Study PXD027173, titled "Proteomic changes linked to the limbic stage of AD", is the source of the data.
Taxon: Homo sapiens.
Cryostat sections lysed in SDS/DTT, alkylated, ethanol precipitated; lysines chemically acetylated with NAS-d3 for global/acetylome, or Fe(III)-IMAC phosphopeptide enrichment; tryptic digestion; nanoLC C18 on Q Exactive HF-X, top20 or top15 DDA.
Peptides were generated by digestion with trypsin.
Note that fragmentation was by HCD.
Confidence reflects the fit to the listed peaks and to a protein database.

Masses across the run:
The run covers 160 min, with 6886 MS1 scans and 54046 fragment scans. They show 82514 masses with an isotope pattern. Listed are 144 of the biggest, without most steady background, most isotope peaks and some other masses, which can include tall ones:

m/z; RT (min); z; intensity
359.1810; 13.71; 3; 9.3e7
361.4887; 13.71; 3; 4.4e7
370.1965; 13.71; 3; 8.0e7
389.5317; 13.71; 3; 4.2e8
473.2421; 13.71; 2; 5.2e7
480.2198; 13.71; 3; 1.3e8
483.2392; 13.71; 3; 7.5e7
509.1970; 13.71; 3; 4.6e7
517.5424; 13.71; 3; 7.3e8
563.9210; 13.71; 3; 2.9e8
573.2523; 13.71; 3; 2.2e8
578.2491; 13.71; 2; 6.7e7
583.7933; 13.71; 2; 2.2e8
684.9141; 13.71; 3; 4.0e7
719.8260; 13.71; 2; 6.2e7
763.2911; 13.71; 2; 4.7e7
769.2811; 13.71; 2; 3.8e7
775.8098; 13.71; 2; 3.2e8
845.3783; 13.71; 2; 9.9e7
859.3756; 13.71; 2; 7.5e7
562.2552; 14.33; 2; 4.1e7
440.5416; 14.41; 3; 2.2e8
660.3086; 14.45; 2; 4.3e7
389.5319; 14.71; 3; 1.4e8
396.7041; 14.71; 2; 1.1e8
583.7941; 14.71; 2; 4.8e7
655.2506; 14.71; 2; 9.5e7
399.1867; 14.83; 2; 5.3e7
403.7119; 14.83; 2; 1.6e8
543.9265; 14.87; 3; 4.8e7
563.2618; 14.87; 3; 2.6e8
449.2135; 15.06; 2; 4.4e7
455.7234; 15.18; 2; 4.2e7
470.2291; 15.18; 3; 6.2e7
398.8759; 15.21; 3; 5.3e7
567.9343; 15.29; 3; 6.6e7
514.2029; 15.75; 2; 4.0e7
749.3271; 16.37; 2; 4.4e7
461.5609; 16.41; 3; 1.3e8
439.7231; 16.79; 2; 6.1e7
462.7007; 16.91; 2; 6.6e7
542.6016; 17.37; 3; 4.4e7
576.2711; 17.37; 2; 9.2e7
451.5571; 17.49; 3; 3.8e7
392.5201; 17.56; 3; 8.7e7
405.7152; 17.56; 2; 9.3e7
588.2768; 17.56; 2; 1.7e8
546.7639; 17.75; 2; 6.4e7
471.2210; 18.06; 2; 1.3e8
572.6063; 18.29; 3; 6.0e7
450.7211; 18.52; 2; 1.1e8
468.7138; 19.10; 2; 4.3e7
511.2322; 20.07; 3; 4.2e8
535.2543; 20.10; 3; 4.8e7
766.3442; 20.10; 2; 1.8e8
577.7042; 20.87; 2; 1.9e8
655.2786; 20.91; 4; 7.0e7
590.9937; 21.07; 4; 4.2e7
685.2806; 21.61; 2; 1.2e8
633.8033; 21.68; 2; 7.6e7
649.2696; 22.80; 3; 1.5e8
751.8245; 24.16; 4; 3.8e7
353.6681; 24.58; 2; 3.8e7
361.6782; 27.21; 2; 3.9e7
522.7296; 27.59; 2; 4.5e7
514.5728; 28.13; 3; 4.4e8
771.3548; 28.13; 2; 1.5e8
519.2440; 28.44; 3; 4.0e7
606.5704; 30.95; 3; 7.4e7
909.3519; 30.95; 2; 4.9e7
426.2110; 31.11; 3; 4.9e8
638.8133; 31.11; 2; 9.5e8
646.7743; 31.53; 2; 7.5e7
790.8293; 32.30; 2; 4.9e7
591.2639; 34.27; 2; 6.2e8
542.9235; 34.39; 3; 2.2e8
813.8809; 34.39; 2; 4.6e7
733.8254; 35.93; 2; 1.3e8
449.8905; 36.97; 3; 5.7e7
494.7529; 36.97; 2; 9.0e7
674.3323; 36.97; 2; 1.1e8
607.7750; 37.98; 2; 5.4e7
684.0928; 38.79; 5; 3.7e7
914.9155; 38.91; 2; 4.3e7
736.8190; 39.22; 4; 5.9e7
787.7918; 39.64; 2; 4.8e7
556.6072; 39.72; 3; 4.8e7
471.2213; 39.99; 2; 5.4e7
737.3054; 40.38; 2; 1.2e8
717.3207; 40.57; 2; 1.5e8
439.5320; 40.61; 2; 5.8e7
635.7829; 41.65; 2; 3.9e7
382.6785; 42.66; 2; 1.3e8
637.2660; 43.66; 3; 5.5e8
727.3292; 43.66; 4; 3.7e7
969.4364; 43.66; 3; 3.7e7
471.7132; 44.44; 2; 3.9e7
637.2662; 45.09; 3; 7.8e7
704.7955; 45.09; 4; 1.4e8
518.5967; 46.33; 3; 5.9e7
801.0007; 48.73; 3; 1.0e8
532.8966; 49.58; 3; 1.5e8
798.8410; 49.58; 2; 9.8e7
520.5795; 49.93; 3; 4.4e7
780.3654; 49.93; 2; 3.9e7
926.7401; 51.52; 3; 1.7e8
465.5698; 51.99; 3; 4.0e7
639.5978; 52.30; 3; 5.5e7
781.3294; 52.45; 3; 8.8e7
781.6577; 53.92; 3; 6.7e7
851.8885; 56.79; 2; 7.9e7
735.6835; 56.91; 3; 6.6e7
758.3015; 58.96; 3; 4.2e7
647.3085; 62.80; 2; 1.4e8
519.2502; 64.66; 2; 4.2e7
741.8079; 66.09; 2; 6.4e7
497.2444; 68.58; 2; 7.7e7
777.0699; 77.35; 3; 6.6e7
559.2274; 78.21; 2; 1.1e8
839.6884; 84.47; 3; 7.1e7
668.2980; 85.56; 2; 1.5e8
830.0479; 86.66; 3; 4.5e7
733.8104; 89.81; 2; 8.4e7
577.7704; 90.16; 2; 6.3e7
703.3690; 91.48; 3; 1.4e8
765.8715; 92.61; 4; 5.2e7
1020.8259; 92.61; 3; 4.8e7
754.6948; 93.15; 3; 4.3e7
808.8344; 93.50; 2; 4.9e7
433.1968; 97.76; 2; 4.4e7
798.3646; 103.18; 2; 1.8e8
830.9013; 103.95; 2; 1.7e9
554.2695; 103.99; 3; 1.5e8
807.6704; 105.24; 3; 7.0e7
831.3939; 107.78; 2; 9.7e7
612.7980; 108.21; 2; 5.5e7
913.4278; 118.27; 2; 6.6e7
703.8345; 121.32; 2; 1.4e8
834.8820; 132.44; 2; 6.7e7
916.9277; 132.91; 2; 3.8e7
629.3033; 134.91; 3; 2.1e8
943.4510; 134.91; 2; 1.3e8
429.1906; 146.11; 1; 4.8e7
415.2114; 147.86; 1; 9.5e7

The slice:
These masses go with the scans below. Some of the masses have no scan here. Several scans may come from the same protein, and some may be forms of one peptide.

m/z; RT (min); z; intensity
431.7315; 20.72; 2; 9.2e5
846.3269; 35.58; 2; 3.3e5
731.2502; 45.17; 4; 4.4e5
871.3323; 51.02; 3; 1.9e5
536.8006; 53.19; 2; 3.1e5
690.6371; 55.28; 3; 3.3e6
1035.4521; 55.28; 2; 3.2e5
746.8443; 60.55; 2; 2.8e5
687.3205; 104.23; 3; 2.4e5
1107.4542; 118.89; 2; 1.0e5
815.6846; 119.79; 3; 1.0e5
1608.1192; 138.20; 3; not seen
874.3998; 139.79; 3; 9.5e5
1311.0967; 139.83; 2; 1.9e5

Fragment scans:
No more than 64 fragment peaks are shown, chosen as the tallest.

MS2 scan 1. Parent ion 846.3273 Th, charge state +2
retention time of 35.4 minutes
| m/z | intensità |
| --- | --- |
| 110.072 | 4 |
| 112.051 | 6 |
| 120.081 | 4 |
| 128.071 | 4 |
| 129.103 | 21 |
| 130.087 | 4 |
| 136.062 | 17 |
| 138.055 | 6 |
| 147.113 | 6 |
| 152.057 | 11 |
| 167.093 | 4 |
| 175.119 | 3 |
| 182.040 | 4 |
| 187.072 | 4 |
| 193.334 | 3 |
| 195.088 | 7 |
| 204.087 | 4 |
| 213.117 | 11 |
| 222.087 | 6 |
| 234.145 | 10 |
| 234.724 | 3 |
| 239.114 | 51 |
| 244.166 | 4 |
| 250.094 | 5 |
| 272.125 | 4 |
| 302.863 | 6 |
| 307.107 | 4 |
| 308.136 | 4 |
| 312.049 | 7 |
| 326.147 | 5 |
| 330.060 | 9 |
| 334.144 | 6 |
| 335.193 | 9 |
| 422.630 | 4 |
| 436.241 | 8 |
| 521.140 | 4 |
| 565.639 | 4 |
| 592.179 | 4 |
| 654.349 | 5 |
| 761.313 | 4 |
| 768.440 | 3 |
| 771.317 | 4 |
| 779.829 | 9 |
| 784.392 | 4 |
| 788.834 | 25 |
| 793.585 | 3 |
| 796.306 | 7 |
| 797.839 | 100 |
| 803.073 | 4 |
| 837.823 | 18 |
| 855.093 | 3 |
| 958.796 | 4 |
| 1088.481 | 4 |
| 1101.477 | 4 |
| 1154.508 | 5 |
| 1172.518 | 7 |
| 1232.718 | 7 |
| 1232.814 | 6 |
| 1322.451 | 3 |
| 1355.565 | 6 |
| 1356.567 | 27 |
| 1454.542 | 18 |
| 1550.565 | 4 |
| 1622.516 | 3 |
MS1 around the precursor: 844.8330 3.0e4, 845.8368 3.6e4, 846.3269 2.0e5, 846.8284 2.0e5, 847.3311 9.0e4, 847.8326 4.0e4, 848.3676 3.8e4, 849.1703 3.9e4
Candidate sequences:
1) THS[+79.9663]DASDDEAFTTSK, likely
2) THSDAS[+79.9663]DDEAFTTSK, unlikely
Too few site-determining ions to place the modification firmly.
From: Rho GTPase-activating protein 5 (ARHGAP5, Q13017)
Peaks accounted for (first sequence): 110.072 is immonium H; 120.081 is immonium F; 129.103 is y1-H2O; 130.087 is y1-NH3; 147.113 is y1; 234.145 is y2; 239.114 is b2; 308.136 is b3-H3PO4; 335.193 is y3; 436.241 is y4; 521.140 is b4; 592.179 is b5; 654.349 is y6; 1355.565 is y13-H3PO4

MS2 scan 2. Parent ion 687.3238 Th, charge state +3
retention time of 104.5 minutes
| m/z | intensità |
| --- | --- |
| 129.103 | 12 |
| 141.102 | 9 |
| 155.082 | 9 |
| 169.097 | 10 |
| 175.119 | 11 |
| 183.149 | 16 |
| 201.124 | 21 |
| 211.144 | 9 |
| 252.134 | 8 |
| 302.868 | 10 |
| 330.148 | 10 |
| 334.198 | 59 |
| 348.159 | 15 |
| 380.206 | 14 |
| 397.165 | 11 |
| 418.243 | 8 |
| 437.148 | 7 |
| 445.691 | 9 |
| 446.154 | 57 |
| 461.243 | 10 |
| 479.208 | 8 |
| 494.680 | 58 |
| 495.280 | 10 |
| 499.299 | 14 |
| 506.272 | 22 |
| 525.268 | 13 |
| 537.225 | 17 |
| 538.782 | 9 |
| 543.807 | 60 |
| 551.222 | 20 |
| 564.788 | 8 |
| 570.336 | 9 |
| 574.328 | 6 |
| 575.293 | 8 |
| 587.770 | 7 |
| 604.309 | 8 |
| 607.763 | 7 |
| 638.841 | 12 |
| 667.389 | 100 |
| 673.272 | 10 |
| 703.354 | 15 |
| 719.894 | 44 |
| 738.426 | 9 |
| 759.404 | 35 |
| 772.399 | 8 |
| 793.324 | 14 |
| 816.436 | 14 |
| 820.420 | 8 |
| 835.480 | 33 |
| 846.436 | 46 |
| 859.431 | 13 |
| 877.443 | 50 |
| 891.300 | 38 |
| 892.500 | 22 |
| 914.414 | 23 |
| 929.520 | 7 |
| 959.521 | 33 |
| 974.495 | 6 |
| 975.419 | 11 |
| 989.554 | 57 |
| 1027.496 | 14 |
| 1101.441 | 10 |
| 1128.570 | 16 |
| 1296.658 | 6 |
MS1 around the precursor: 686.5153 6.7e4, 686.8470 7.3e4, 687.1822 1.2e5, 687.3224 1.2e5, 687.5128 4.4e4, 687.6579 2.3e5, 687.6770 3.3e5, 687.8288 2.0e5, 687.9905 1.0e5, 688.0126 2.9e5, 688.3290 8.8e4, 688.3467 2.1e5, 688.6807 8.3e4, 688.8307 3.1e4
Candidate sequences:
1) HRGS[+79.9663]EEDPLLSPVETWK, probable
From: Rho GTPase-activating protein 5 (ARHGAP5, Q13017)
Peaks accounted for: 129.103 is y1-H2O; 380.206 is y6++; 397.165 is b7-H3PO4++; 437.148 is b7-H2O++; 445.691 is b8-H3PO4++; 446.154 is b7++; 494.680 is b8++; 551.222 is b9++; 607.763 is b10++; 759.404 is y6; 793.324 is b7-H3PO4; 846.436 is y7; 891.300 is b7; 959.521 is y8; 1101.441 is b9

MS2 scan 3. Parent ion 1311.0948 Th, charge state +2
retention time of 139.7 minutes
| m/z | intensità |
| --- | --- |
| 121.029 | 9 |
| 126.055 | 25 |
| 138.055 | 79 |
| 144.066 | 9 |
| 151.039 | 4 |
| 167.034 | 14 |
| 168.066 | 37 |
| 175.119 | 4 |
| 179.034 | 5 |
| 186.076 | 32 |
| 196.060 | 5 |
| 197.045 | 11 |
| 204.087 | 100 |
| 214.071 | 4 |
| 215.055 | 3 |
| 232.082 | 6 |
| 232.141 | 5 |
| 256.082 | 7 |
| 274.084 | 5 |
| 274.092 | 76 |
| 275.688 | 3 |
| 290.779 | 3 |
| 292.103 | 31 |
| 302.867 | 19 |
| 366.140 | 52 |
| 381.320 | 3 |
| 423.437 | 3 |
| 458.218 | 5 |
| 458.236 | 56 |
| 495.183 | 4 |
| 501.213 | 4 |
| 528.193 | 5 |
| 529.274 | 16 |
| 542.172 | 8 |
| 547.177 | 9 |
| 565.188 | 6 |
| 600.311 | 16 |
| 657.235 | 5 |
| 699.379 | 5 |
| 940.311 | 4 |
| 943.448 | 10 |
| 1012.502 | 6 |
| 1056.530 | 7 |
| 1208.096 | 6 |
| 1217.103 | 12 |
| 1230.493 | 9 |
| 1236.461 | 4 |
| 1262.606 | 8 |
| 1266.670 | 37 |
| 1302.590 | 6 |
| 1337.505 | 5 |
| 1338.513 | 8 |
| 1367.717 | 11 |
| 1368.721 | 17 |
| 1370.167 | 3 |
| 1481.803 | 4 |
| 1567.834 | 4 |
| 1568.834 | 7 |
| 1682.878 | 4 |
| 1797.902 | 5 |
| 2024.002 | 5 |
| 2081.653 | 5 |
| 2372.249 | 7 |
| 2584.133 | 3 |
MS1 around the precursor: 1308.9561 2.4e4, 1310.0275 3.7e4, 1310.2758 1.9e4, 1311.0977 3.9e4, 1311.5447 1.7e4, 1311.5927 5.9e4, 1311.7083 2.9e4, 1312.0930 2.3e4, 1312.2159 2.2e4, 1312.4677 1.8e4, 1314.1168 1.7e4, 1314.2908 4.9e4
Candidate sequences:
1) TGLC[+57.0215]S[+79.9663]PEDNSLTPLLDEVAAPEGR, likely
2) T[+79.9663]GLC[+57.0215]SPEDNSLTPLLDEVAAPEGR, unlikely
Too few site-determining ions to place the modification firmly.
From: Protein FAM171A2 (FAM171A2, A8MVW0)
Peaks accounted for (first sequence): 175.119 is y1; 232.141 is y2; 458.236 is y4; 501.213 is b5-H3PO4; 529.274 is y5; 600.311 is y6; 699.379 is y7; 940.311 is b8; 943.448 is y9; 1056.530 is y10; 1236.461 is b11-H2O; 1266.670 is y12; 1302.590 is prec-NH3++; 1337.505 is b12-H2O; 1338.513 is b12-H2O 13C; 1367.717 is y13; 1368.721 is y13 13C; 1567.834 is y15

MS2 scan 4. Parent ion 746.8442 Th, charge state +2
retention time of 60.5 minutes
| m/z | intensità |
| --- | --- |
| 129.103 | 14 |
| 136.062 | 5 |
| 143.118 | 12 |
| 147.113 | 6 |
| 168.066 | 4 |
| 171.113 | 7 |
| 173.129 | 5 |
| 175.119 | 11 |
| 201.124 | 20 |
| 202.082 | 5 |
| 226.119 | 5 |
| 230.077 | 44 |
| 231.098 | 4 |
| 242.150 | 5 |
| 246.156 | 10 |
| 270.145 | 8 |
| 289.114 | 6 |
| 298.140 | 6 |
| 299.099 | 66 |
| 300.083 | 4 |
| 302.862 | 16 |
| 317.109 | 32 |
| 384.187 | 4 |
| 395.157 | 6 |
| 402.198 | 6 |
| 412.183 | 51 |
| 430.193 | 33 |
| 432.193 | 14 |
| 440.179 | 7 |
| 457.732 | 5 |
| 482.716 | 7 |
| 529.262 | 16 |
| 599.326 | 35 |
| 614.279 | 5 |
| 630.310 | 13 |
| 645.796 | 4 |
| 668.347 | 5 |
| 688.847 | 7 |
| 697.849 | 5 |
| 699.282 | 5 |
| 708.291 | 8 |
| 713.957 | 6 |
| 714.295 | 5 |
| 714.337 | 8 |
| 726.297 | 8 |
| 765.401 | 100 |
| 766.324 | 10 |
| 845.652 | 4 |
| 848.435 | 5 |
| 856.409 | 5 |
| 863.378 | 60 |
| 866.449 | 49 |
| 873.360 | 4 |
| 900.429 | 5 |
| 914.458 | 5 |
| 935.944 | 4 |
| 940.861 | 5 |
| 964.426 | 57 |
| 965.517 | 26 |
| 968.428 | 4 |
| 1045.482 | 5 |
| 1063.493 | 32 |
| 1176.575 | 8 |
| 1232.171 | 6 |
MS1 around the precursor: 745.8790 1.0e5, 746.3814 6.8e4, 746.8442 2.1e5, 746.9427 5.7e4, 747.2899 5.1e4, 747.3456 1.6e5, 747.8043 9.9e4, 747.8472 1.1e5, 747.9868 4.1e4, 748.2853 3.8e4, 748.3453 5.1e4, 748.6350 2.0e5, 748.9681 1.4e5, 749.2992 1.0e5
Candidate sequences:
1) NDSLVTPS[+79.9663]PQQAR, confident
From: a variant or close relative of Mitochondrial fission factor (MFF, Q9GZY8)
Peaks accounted for: 173.129 is internal SL-CO; 175.119 is y1; 201.124 is internal SL; 202.082 is a2; 226.119 is internal PQ; 230.077 is b2; 246.156 is y2; 289.114 is a3; 299.099 is b3-H2O; 300.083 is b3-NH3; 317.109 is b3; 402.198 is a4; 412.183 is b4-H2O; 430.193 is b4; 432.193 is y7++; 482.716 is y8++; 529.262 is b5; 599.326 is y5; 630.310 is b6; 668.347 is y6-H3PO4; 697.849 is prec-H3PO4++; 765.401 is y7-H3PO4; 766.324 is y6; 863.378 is y7; 866.449 is y8-H3PO4; 964.426 is y8; 965.517 is y9-H3PO4; 1045.482 is y9-H2O; 1063.493 is y9; 1176.575 is y10

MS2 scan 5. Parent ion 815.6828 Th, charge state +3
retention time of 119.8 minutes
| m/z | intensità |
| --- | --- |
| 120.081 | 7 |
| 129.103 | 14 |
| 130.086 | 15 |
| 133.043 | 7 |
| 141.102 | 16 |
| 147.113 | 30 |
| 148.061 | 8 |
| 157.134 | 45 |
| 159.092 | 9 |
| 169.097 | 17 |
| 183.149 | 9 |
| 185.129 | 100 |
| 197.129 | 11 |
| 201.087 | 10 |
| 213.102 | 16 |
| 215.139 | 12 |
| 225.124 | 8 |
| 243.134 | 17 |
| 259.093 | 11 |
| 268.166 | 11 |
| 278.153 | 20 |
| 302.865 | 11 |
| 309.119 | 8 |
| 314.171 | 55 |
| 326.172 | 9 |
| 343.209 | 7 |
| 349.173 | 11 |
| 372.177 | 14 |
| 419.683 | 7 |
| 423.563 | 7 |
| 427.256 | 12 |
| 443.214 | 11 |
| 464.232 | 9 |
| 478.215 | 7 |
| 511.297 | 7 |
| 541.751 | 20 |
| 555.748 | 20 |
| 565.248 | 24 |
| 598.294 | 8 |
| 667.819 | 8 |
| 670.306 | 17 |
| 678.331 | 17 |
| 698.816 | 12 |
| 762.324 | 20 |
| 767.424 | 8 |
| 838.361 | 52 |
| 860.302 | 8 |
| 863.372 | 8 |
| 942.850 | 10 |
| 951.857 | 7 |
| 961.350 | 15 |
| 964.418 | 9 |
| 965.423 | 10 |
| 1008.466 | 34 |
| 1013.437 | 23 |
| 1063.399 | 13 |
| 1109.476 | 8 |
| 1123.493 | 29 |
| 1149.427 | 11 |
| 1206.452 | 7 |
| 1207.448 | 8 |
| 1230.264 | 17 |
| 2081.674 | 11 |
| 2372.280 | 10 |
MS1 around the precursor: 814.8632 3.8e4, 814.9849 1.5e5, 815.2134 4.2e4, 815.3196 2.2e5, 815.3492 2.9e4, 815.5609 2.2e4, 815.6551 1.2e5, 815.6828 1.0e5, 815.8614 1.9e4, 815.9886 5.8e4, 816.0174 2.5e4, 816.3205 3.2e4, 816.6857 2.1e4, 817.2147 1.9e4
Candidate sequences:
1) APVSVSC[+57.0215]GGES[+79.9663]PLDGIC[+57.0215]LSESDK with an M+1 precursor, possible
2) APVSVS[+79.9663]C[+57.0215]GGESPLDGIC[+57.0215]LSESDK with an M+1 precursor, unlikely
3) APVS[+79.9663]VSC[+57.0215]GGESPLDGIC[+57.0215]LSESDK with an M+1 precursor, unlikely
Too few site-determining ions to place the modification firmly.
From: Transforming acidic coiled-coil-containing protein 1 (TACC1, O75410)
Peaks accounted for (first sequence): 129.103 is y1-H2O; 130.086 is y1-NH3; 133.043 is immonium C(cam); 141.102 is a2; 147.113 is y1; 169.097 is b2; 268.166 is b3; 326.172 is internal PLD; 349.173 is y3; 419.683 is y7++; 478.215 is y4; 565.248 is y5; 678.331 is y6; 838.361 is y7; 1008.466 is y9; 1013.437 is b11-H3PO4; 1123.493 is y10

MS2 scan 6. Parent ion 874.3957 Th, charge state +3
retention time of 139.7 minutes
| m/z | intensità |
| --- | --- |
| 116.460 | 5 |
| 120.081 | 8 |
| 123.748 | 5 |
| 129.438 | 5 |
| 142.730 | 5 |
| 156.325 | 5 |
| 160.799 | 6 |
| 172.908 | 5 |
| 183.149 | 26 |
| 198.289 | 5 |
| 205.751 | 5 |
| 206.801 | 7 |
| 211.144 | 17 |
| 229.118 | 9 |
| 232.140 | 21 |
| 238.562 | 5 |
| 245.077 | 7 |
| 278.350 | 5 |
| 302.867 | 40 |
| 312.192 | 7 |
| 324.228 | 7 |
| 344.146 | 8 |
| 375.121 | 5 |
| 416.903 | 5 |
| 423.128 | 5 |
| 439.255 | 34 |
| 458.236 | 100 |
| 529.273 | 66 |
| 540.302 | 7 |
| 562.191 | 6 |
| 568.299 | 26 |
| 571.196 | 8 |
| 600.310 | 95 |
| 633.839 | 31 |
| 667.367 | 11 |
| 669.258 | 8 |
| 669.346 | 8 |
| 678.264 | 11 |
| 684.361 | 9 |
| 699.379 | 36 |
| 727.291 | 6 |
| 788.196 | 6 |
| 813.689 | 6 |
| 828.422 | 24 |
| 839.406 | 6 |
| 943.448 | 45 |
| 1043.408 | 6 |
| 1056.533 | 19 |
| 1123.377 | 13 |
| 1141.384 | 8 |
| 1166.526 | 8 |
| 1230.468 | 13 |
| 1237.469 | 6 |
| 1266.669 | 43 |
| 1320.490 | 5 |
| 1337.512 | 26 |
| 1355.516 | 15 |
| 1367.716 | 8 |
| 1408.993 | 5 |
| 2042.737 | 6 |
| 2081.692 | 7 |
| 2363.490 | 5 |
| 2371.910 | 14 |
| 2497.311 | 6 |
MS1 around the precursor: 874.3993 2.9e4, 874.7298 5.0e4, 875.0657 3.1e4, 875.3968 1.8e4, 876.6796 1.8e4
Candidate sequences:
1) TGLC[+57.0215]S[+79.9663]PEDNSLTPLLDEVAAPEGR, likely
2) T[+79.9663]GLC[+57.0215]SPEDNSLTPLLDEVAAPEGR, unlikely
Too few site-determining ions to place the modification firmly.
From: Protein FAM171A2 (FAM171A2, A8MVW0)
Peaks accounted for (first sequence): 183.149 is internal PL-CO; 211.144 is internal PL; 229.118 is internal LD; 232.140 is y2; 245.077 is internal ED; 312.192 is internal LTP; 324.228 is internal PLL; 344.146 is internal DEV; 439.255 is internal PLLD; 458.236 is y4; 529.273 is y5; 568.299 is internal PLLDE; 600.310 is y6; 633.839 is y12++; 667.367 is internal PLLDEV; 684.361 is y13++; 699.379 is y7; 828.422 is y8; 943.448 is y9; 1043.408 is b10-H3PO4; 1056.533 is y10; 1123.377 is b10-H2O; 1141.384 is b10; 1266.669 is y12; 1337.512 is b12-H2O; 1355.516 is b12; 1367.716 is y13

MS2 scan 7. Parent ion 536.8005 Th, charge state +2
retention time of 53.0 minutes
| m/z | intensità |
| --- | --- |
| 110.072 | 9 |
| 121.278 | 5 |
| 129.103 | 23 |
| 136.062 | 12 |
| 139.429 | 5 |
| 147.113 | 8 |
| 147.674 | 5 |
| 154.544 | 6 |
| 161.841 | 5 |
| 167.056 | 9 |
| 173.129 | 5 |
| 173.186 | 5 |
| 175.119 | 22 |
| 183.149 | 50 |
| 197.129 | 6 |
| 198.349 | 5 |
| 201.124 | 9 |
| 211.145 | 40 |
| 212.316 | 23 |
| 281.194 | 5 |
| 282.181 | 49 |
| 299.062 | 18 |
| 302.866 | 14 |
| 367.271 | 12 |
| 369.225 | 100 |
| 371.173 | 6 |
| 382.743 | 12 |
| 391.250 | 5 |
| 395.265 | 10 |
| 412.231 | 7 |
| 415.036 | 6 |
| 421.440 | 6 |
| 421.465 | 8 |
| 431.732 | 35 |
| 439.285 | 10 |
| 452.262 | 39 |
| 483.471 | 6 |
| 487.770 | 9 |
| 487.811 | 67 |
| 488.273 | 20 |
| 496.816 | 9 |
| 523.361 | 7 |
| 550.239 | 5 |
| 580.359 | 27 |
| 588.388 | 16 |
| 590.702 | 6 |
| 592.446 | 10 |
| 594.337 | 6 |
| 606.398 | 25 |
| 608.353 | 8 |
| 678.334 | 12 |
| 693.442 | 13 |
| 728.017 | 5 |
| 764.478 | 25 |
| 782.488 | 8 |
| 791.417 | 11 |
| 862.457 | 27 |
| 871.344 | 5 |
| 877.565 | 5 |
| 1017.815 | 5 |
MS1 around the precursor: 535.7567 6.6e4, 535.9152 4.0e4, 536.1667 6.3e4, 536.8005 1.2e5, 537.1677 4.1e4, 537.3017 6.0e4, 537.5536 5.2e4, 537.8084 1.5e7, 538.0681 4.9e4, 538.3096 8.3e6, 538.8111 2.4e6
Candidate sequences:
1) PLALKT[+79.9663]PPR, confident
From: Mitochondrial fission factor (MFF, Q9GZY8)
Peaks accounted for: 175.119 is y1; 183.149 is a2; 211.145 is b2; 282.181 is b3; 367.271 is a4; 369.225 is y3; 382.743 is y7-H3PO4++; 395.265 is b4; 431.732 is y7++; 439.285 is y8-H3PO4++; 452.262 is y4-H3PO4; 487.811 is prec-H3PO4++; 488.273 is y8++; 523.361 is b5; 550.239 is y4; 580.359 is y5-H3PO4; 606.398 is b6-H3PO4; 678.334 is y5; 693.442 is y6-H3PO4; 764.478 is y7-H3PO4; 791.417 is y6; 862.457 is y7; 877.565 is y8-H3PO4

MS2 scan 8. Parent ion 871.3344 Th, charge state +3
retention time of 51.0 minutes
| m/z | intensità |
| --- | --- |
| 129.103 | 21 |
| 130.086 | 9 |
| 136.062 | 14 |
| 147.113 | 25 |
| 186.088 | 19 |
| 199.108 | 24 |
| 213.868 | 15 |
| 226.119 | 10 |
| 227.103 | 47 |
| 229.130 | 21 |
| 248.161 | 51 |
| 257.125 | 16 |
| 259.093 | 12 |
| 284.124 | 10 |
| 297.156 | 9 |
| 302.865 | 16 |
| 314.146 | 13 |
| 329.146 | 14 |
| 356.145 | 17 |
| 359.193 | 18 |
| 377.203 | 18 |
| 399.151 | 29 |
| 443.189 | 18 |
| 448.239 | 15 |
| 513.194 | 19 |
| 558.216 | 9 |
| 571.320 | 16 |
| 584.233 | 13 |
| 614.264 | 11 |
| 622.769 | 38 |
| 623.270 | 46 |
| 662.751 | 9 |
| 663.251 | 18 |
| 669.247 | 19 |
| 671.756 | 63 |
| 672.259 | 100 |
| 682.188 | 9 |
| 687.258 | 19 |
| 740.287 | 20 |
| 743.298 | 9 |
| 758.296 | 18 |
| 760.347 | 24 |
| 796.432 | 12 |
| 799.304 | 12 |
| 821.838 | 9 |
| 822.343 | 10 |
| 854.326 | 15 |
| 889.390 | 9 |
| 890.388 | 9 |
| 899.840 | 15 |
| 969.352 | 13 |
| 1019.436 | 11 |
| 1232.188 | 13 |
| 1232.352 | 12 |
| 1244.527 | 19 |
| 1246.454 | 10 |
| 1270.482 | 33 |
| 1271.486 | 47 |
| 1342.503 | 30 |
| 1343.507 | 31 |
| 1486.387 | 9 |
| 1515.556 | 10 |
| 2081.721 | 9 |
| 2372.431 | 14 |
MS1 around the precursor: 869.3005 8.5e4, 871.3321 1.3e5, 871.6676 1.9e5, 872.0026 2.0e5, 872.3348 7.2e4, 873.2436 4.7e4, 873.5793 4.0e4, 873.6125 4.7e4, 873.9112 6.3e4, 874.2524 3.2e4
Candidate sequences:
1) GGAAGEDEAGGPEGDPEEEDS[+79.9663]QAETK, confident
From: Transforming acidic coiled-coil-containing protein 1 (TACC1, O75410)
Peaks accounted for: 129.103 is y1-H2O; 130.086 is y1-NH3; 147.113 is y1; 186.088 is b3; 199.108 is internal PE-CO; 227.103 is internal PE; 229.130 is a4; 248.161 is y2; 257.125 is b4; 259.093 is internal EE; 284.124 is internal GPE; 314.146 is b5; 329.146 is internal QAE; 356.145 is internal PEE; 359.193 is y3-H2O; 377.203 is y3; 399.151 is internal PEGD; 443.189 is b6; 448.239 is y4; 558.216 is b7; 622.769 is y11-H3PO4++; 623.270 is y11-H3PO4++ 13C; 662.751 is y11-H2O++; 669.247 is b8-H2O; 671.756 is y11++; 672.259 is y11++ 13C; 687.258 is b8; 740.287 is b9-H2O; 743.298 is y6; 758.296 is b9; 760.347 is y7-H3PO4; 821.838 is y15-H3PO4++; 822.343 is y15-H3PO4++ 13C; 854.326 is b11-H2O; 889.390 is y8-H3PO4; 890.388 is y8-H3PO4 13C; 969.352 is y8-H2O; 1244.527 is y11-H3PO4; 1270.482 is b15; 1271.486 is b15 13C; 1342.503 is y11; 1343.507 is y11 13C

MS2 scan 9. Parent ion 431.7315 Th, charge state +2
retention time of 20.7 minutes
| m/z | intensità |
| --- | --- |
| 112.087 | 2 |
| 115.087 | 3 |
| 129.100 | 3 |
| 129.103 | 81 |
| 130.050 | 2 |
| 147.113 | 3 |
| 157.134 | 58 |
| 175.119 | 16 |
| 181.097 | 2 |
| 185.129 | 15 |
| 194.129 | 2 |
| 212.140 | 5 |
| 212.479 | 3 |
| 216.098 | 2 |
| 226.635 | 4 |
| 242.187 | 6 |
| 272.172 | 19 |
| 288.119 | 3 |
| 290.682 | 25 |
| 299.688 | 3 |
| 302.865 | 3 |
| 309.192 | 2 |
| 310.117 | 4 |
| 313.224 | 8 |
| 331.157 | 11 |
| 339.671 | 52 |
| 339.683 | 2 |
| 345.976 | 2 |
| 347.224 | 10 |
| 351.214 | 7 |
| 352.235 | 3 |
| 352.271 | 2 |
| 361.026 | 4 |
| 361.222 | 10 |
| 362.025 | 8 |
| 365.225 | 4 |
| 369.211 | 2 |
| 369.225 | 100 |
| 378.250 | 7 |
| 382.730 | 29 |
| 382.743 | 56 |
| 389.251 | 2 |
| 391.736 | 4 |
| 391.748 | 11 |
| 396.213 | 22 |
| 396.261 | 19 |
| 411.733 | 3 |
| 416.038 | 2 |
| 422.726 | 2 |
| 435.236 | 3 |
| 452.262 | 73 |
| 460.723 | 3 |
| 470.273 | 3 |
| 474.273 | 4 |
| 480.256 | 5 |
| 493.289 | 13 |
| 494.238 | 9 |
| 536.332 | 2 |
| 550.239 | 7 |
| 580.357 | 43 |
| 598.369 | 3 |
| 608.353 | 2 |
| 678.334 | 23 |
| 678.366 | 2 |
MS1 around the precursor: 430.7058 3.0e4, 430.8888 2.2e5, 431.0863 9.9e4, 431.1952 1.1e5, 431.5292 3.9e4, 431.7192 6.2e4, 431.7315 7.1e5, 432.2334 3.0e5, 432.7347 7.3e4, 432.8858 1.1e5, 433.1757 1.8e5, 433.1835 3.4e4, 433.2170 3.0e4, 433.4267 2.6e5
Relative to scan 7, this peptide measures about 210.14 Da lighter. Recurring here: that scan's y1, y3, y4 and y5. Moved by the same mass: scan 7's b4 to 185.129 (b2 here), b5 to 313.224 (b3 here).
Candidate sequences:
1) ALKT[+79.9663]PPR, confident
From: Mitochondrial fission factor (MFF, Q9GZY8)
Peaks accounted for: 112.087 is immonium R-NH3; 157.134 is a2; 175.119 is y1; 185.129 is b2; 226.635 is y4-H3PO4++; 242.187 is internal LK; 272.172 is y2; 290.682 is y5-H3PO4++; 310.117 is internal KT[+79.9663]; 313.224 is b3; 331.157 is y5-NH3++; 339.671 is y5++; 347.224 is y6-H3PO4++; 351.214 is y3-H2O; 369.225 is y3; 382.743 is prec-H3PO4++; 396.213 is y6++; 396.261 is b4-H3PO4; 422.726 is prec-H2O++; 452.262 is y4-H3PO4; 494.238 is b4; 550.239 is y4; 580.357 is y5-H3PO4; 678.334 is y5

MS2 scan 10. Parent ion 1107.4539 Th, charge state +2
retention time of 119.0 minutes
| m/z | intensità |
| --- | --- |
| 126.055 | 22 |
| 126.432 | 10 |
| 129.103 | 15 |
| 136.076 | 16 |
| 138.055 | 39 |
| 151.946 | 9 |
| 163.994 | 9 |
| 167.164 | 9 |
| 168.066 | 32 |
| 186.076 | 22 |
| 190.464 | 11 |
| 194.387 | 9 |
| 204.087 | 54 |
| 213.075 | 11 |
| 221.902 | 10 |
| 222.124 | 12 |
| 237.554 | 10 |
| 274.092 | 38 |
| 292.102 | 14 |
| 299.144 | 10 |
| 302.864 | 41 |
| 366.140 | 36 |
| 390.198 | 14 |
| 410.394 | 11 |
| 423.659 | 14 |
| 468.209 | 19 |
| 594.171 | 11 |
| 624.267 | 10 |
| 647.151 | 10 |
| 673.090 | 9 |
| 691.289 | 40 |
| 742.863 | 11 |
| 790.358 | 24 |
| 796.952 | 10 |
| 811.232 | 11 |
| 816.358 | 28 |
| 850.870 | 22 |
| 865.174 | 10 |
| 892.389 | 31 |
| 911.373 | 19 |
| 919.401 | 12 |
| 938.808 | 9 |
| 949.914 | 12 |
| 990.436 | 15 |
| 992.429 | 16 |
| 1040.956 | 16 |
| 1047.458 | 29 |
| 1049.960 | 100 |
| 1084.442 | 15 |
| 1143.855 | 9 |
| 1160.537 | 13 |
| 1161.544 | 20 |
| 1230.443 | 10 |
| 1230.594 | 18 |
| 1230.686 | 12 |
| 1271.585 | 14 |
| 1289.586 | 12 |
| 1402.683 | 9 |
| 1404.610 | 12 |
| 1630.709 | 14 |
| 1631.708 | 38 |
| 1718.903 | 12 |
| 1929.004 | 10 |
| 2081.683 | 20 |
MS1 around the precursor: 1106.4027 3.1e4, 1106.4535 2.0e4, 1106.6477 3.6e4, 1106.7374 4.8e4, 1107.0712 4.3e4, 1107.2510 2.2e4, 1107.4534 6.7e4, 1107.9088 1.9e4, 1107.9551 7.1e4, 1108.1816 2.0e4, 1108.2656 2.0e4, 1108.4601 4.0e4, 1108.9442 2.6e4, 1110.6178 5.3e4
Candidate sequences:
1) DSLTS[+79.9663]PEDELGAEVGDEAGDK, possible
2) DSLT[+79.9663]SPEDELGAEVGDEAGDK, unlikely
3) DS[+79.9663]LTSPEDELGAEVGDEAGDK, unlikely
Too few site-determining ions to place the modification firmly.
From: Protein FAM171A2 (FAM171A2, A8MVW0)
Peaks accounted for (first sequence): 129.103 is y1-H2O; 390.198 is y4; 691.289 is y7; 790.358 is y8; 919.401 is y9; 990.436 is y10; 1047.458 is y11; 1160.537 is y12; 1271.585 is y13-H2O; 1289.586 is y13; 1404.610 is y14; 1630.709 is y16

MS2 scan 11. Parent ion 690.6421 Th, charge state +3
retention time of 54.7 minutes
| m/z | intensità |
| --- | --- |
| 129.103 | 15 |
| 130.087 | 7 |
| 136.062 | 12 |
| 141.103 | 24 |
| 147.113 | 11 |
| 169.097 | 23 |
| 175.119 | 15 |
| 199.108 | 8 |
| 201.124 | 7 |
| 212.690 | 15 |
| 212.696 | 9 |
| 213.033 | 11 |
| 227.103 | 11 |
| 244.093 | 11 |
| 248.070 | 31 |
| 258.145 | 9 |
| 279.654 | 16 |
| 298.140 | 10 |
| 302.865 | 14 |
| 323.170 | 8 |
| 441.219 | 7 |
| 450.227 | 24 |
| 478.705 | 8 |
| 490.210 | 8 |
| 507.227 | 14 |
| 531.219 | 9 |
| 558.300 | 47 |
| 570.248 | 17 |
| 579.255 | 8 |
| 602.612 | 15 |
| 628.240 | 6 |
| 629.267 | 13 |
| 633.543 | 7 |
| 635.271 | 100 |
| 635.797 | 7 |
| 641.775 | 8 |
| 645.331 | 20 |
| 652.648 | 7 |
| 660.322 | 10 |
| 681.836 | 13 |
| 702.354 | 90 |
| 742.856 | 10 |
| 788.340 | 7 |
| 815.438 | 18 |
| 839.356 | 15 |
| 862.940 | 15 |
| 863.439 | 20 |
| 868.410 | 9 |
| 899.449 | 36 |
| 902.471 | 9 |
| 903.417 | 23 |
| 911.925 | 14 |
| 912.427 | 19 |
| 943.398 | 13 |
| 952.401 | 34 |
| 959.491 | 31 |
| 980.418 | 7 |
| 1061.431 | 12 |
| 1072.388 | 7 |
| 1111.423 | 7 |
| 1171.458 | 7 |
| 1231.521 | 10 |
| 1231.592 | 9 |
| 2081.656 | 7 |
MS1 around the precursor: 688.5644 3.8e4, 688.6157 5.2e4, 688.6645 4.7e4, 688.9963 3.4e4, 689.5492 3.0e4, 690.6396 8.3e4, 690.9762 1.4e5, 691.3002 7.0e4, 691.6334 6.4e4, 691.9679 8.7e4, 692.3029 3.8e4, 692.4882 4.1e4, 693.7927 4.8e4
Candidate sequences:
1) SC[+57.0215]SIDRS[+79.9663]PGAGSLGSPASQR, confident
From: LIM domain kinase 1 (LIMK1, P53667)
Peaks accounted for: 175.119 is y1; 248.070 is b2; 258.145 is internal GSL; 279.654 is y5++; 323.170 is y6++; 507.227 is b10-H3PO4++; 558.300 is y5; 579.255 is b12-H3PO4++; 628.240 is b12++; 635.797 is b13-H3PO4++; 645.331 is y6; 702.354 is y7; 788.340 is b7-H3PO4; 815.438 is y8; 862.940 is y18-H3PO4++; 863.439 is y18-H3PO4++ 13C; 868.410 is y17++; 902.471 is y9; 903.417 is y18-NH3++; 911.925 is y18++; 912.427 is y18++ 13C; 959.491 is y10; 1111.423 is b10

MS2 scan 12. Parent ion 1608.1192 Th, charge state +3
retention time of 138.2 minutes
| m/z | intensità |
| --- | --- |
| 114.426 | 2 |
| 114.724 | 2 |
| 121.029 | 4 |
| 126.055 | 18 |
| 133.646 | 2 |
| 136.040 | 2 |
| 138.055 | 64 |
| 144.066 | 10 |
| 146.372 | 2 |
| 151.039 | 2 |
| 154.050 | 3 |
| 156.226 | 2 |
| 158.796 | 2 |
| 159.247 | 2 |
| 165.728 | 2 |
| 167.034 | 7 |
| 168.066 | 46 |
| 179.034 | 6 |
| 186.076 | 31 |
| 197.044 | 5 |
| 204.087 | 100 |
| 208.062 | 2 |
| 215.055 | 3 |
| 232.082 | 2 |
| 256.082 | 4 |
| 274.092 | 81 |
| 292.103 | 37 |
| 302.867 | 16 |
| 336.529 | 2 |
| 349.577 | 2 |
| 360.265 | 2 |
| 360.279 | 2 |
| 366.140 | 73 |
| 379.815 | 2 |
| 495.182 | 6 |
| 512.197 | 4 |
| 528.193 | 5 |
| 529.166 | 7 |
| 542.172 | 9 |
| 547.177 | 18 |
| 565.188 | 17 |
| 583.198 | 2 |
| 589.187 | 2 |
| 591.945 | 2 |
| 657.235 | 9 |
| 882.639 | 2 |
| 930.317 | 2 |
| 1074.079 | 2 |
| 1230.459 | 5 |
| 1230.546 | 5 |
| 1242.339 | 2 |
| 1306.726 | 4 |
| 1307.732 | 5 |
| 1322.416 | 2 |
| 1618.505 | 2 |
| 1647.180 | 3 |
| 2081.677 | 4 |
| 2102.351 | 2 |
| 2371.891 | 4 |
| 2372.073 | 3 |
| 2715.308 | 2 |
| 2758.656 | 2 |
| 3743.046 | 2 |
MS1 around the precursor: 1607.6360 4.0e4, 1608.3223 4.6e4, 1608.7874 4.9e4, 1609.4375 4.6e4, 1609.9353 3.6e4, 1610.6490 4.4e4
Candidate sequences: unassigned

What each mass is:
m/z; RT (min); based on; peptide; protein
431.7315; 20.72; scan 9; ALKT[+79.9663]PPR; MFF
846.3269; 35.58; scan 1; THS[+79.9663]DASDDEAFTTSK (site uncertain); ARHGAP5
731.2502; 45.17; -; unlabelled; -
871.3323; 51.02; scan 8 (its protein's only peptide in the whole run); GGAAGEDEAGGPEGDPEEEDS[+79.9663]QAETK; TACC1 (rests on one peptide)
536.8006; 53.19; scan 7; PLALKT[+79.9663]PPR; MFF
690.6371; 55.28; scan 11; SC[+57.0215]SIDRS[+79.9663]PGAGSLGSPASQR; LIMK1
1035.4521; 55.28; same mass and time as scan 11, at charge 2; SC[+57.0215]SIDRS[+79.9663]PGAGSLGSPASQR; LIMK1
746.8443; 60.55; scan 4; NDSLVTPS[+79.9663]PQQAR; a variant or close relative of MFF
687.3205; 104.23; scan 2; HRGS[+79.9663]EEDPLLSPVETWK; ARHGAP5
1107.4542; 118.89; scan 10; DSLTS[+79.9663]PEDELGAEVGDEAGDK (site uncertain); FAM171A2
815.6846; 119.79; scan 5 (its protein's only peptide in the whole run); APVSVSC[+57.0215]GGES[+79.9663]PLDGIC[+57.0215]LSESDK with an M+1 precursor (site uncertain); TACC1 (rests on one peptide)
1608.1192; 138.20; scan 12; unlabelled; -
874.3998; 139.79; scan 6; TGLC[+57.0215]S[+79.9663]PEDNSLTPLLDEVAAPEGR (site uncertain); FAM171A2
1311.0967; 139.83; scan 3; TGLC[+57.0215]S[+79.9663]PEDNSLTPLLDEVAAPEGR (site uncertain); FAM171A2

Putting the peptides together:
- Scans 1 and 2: 2 peptides of Rho GTPase-activating protein 5 (ARHGAP5, Q13017). These scans cover residues 1171-1185 and 1192-1208 of its 1502 residues.
- Scans 3, 6 and 10: 2 peptides of Protein FAM171A2 (FAM171A2, A8MVW0). These scans cover residues 739-762 and 788-808 of its 826 residues.
- Scans 4, 7 and 9: 3 peptides of Mitochondrial fission factor (MFF, Q9GZY8) or of its close relatives.
- Scans 5 and 8: 2 peptides of Transforming acidic coiled-coil-containing protein 1 (TACC1, O75410). These scans cover residues 24-49 and 581-603 of its 805 residues.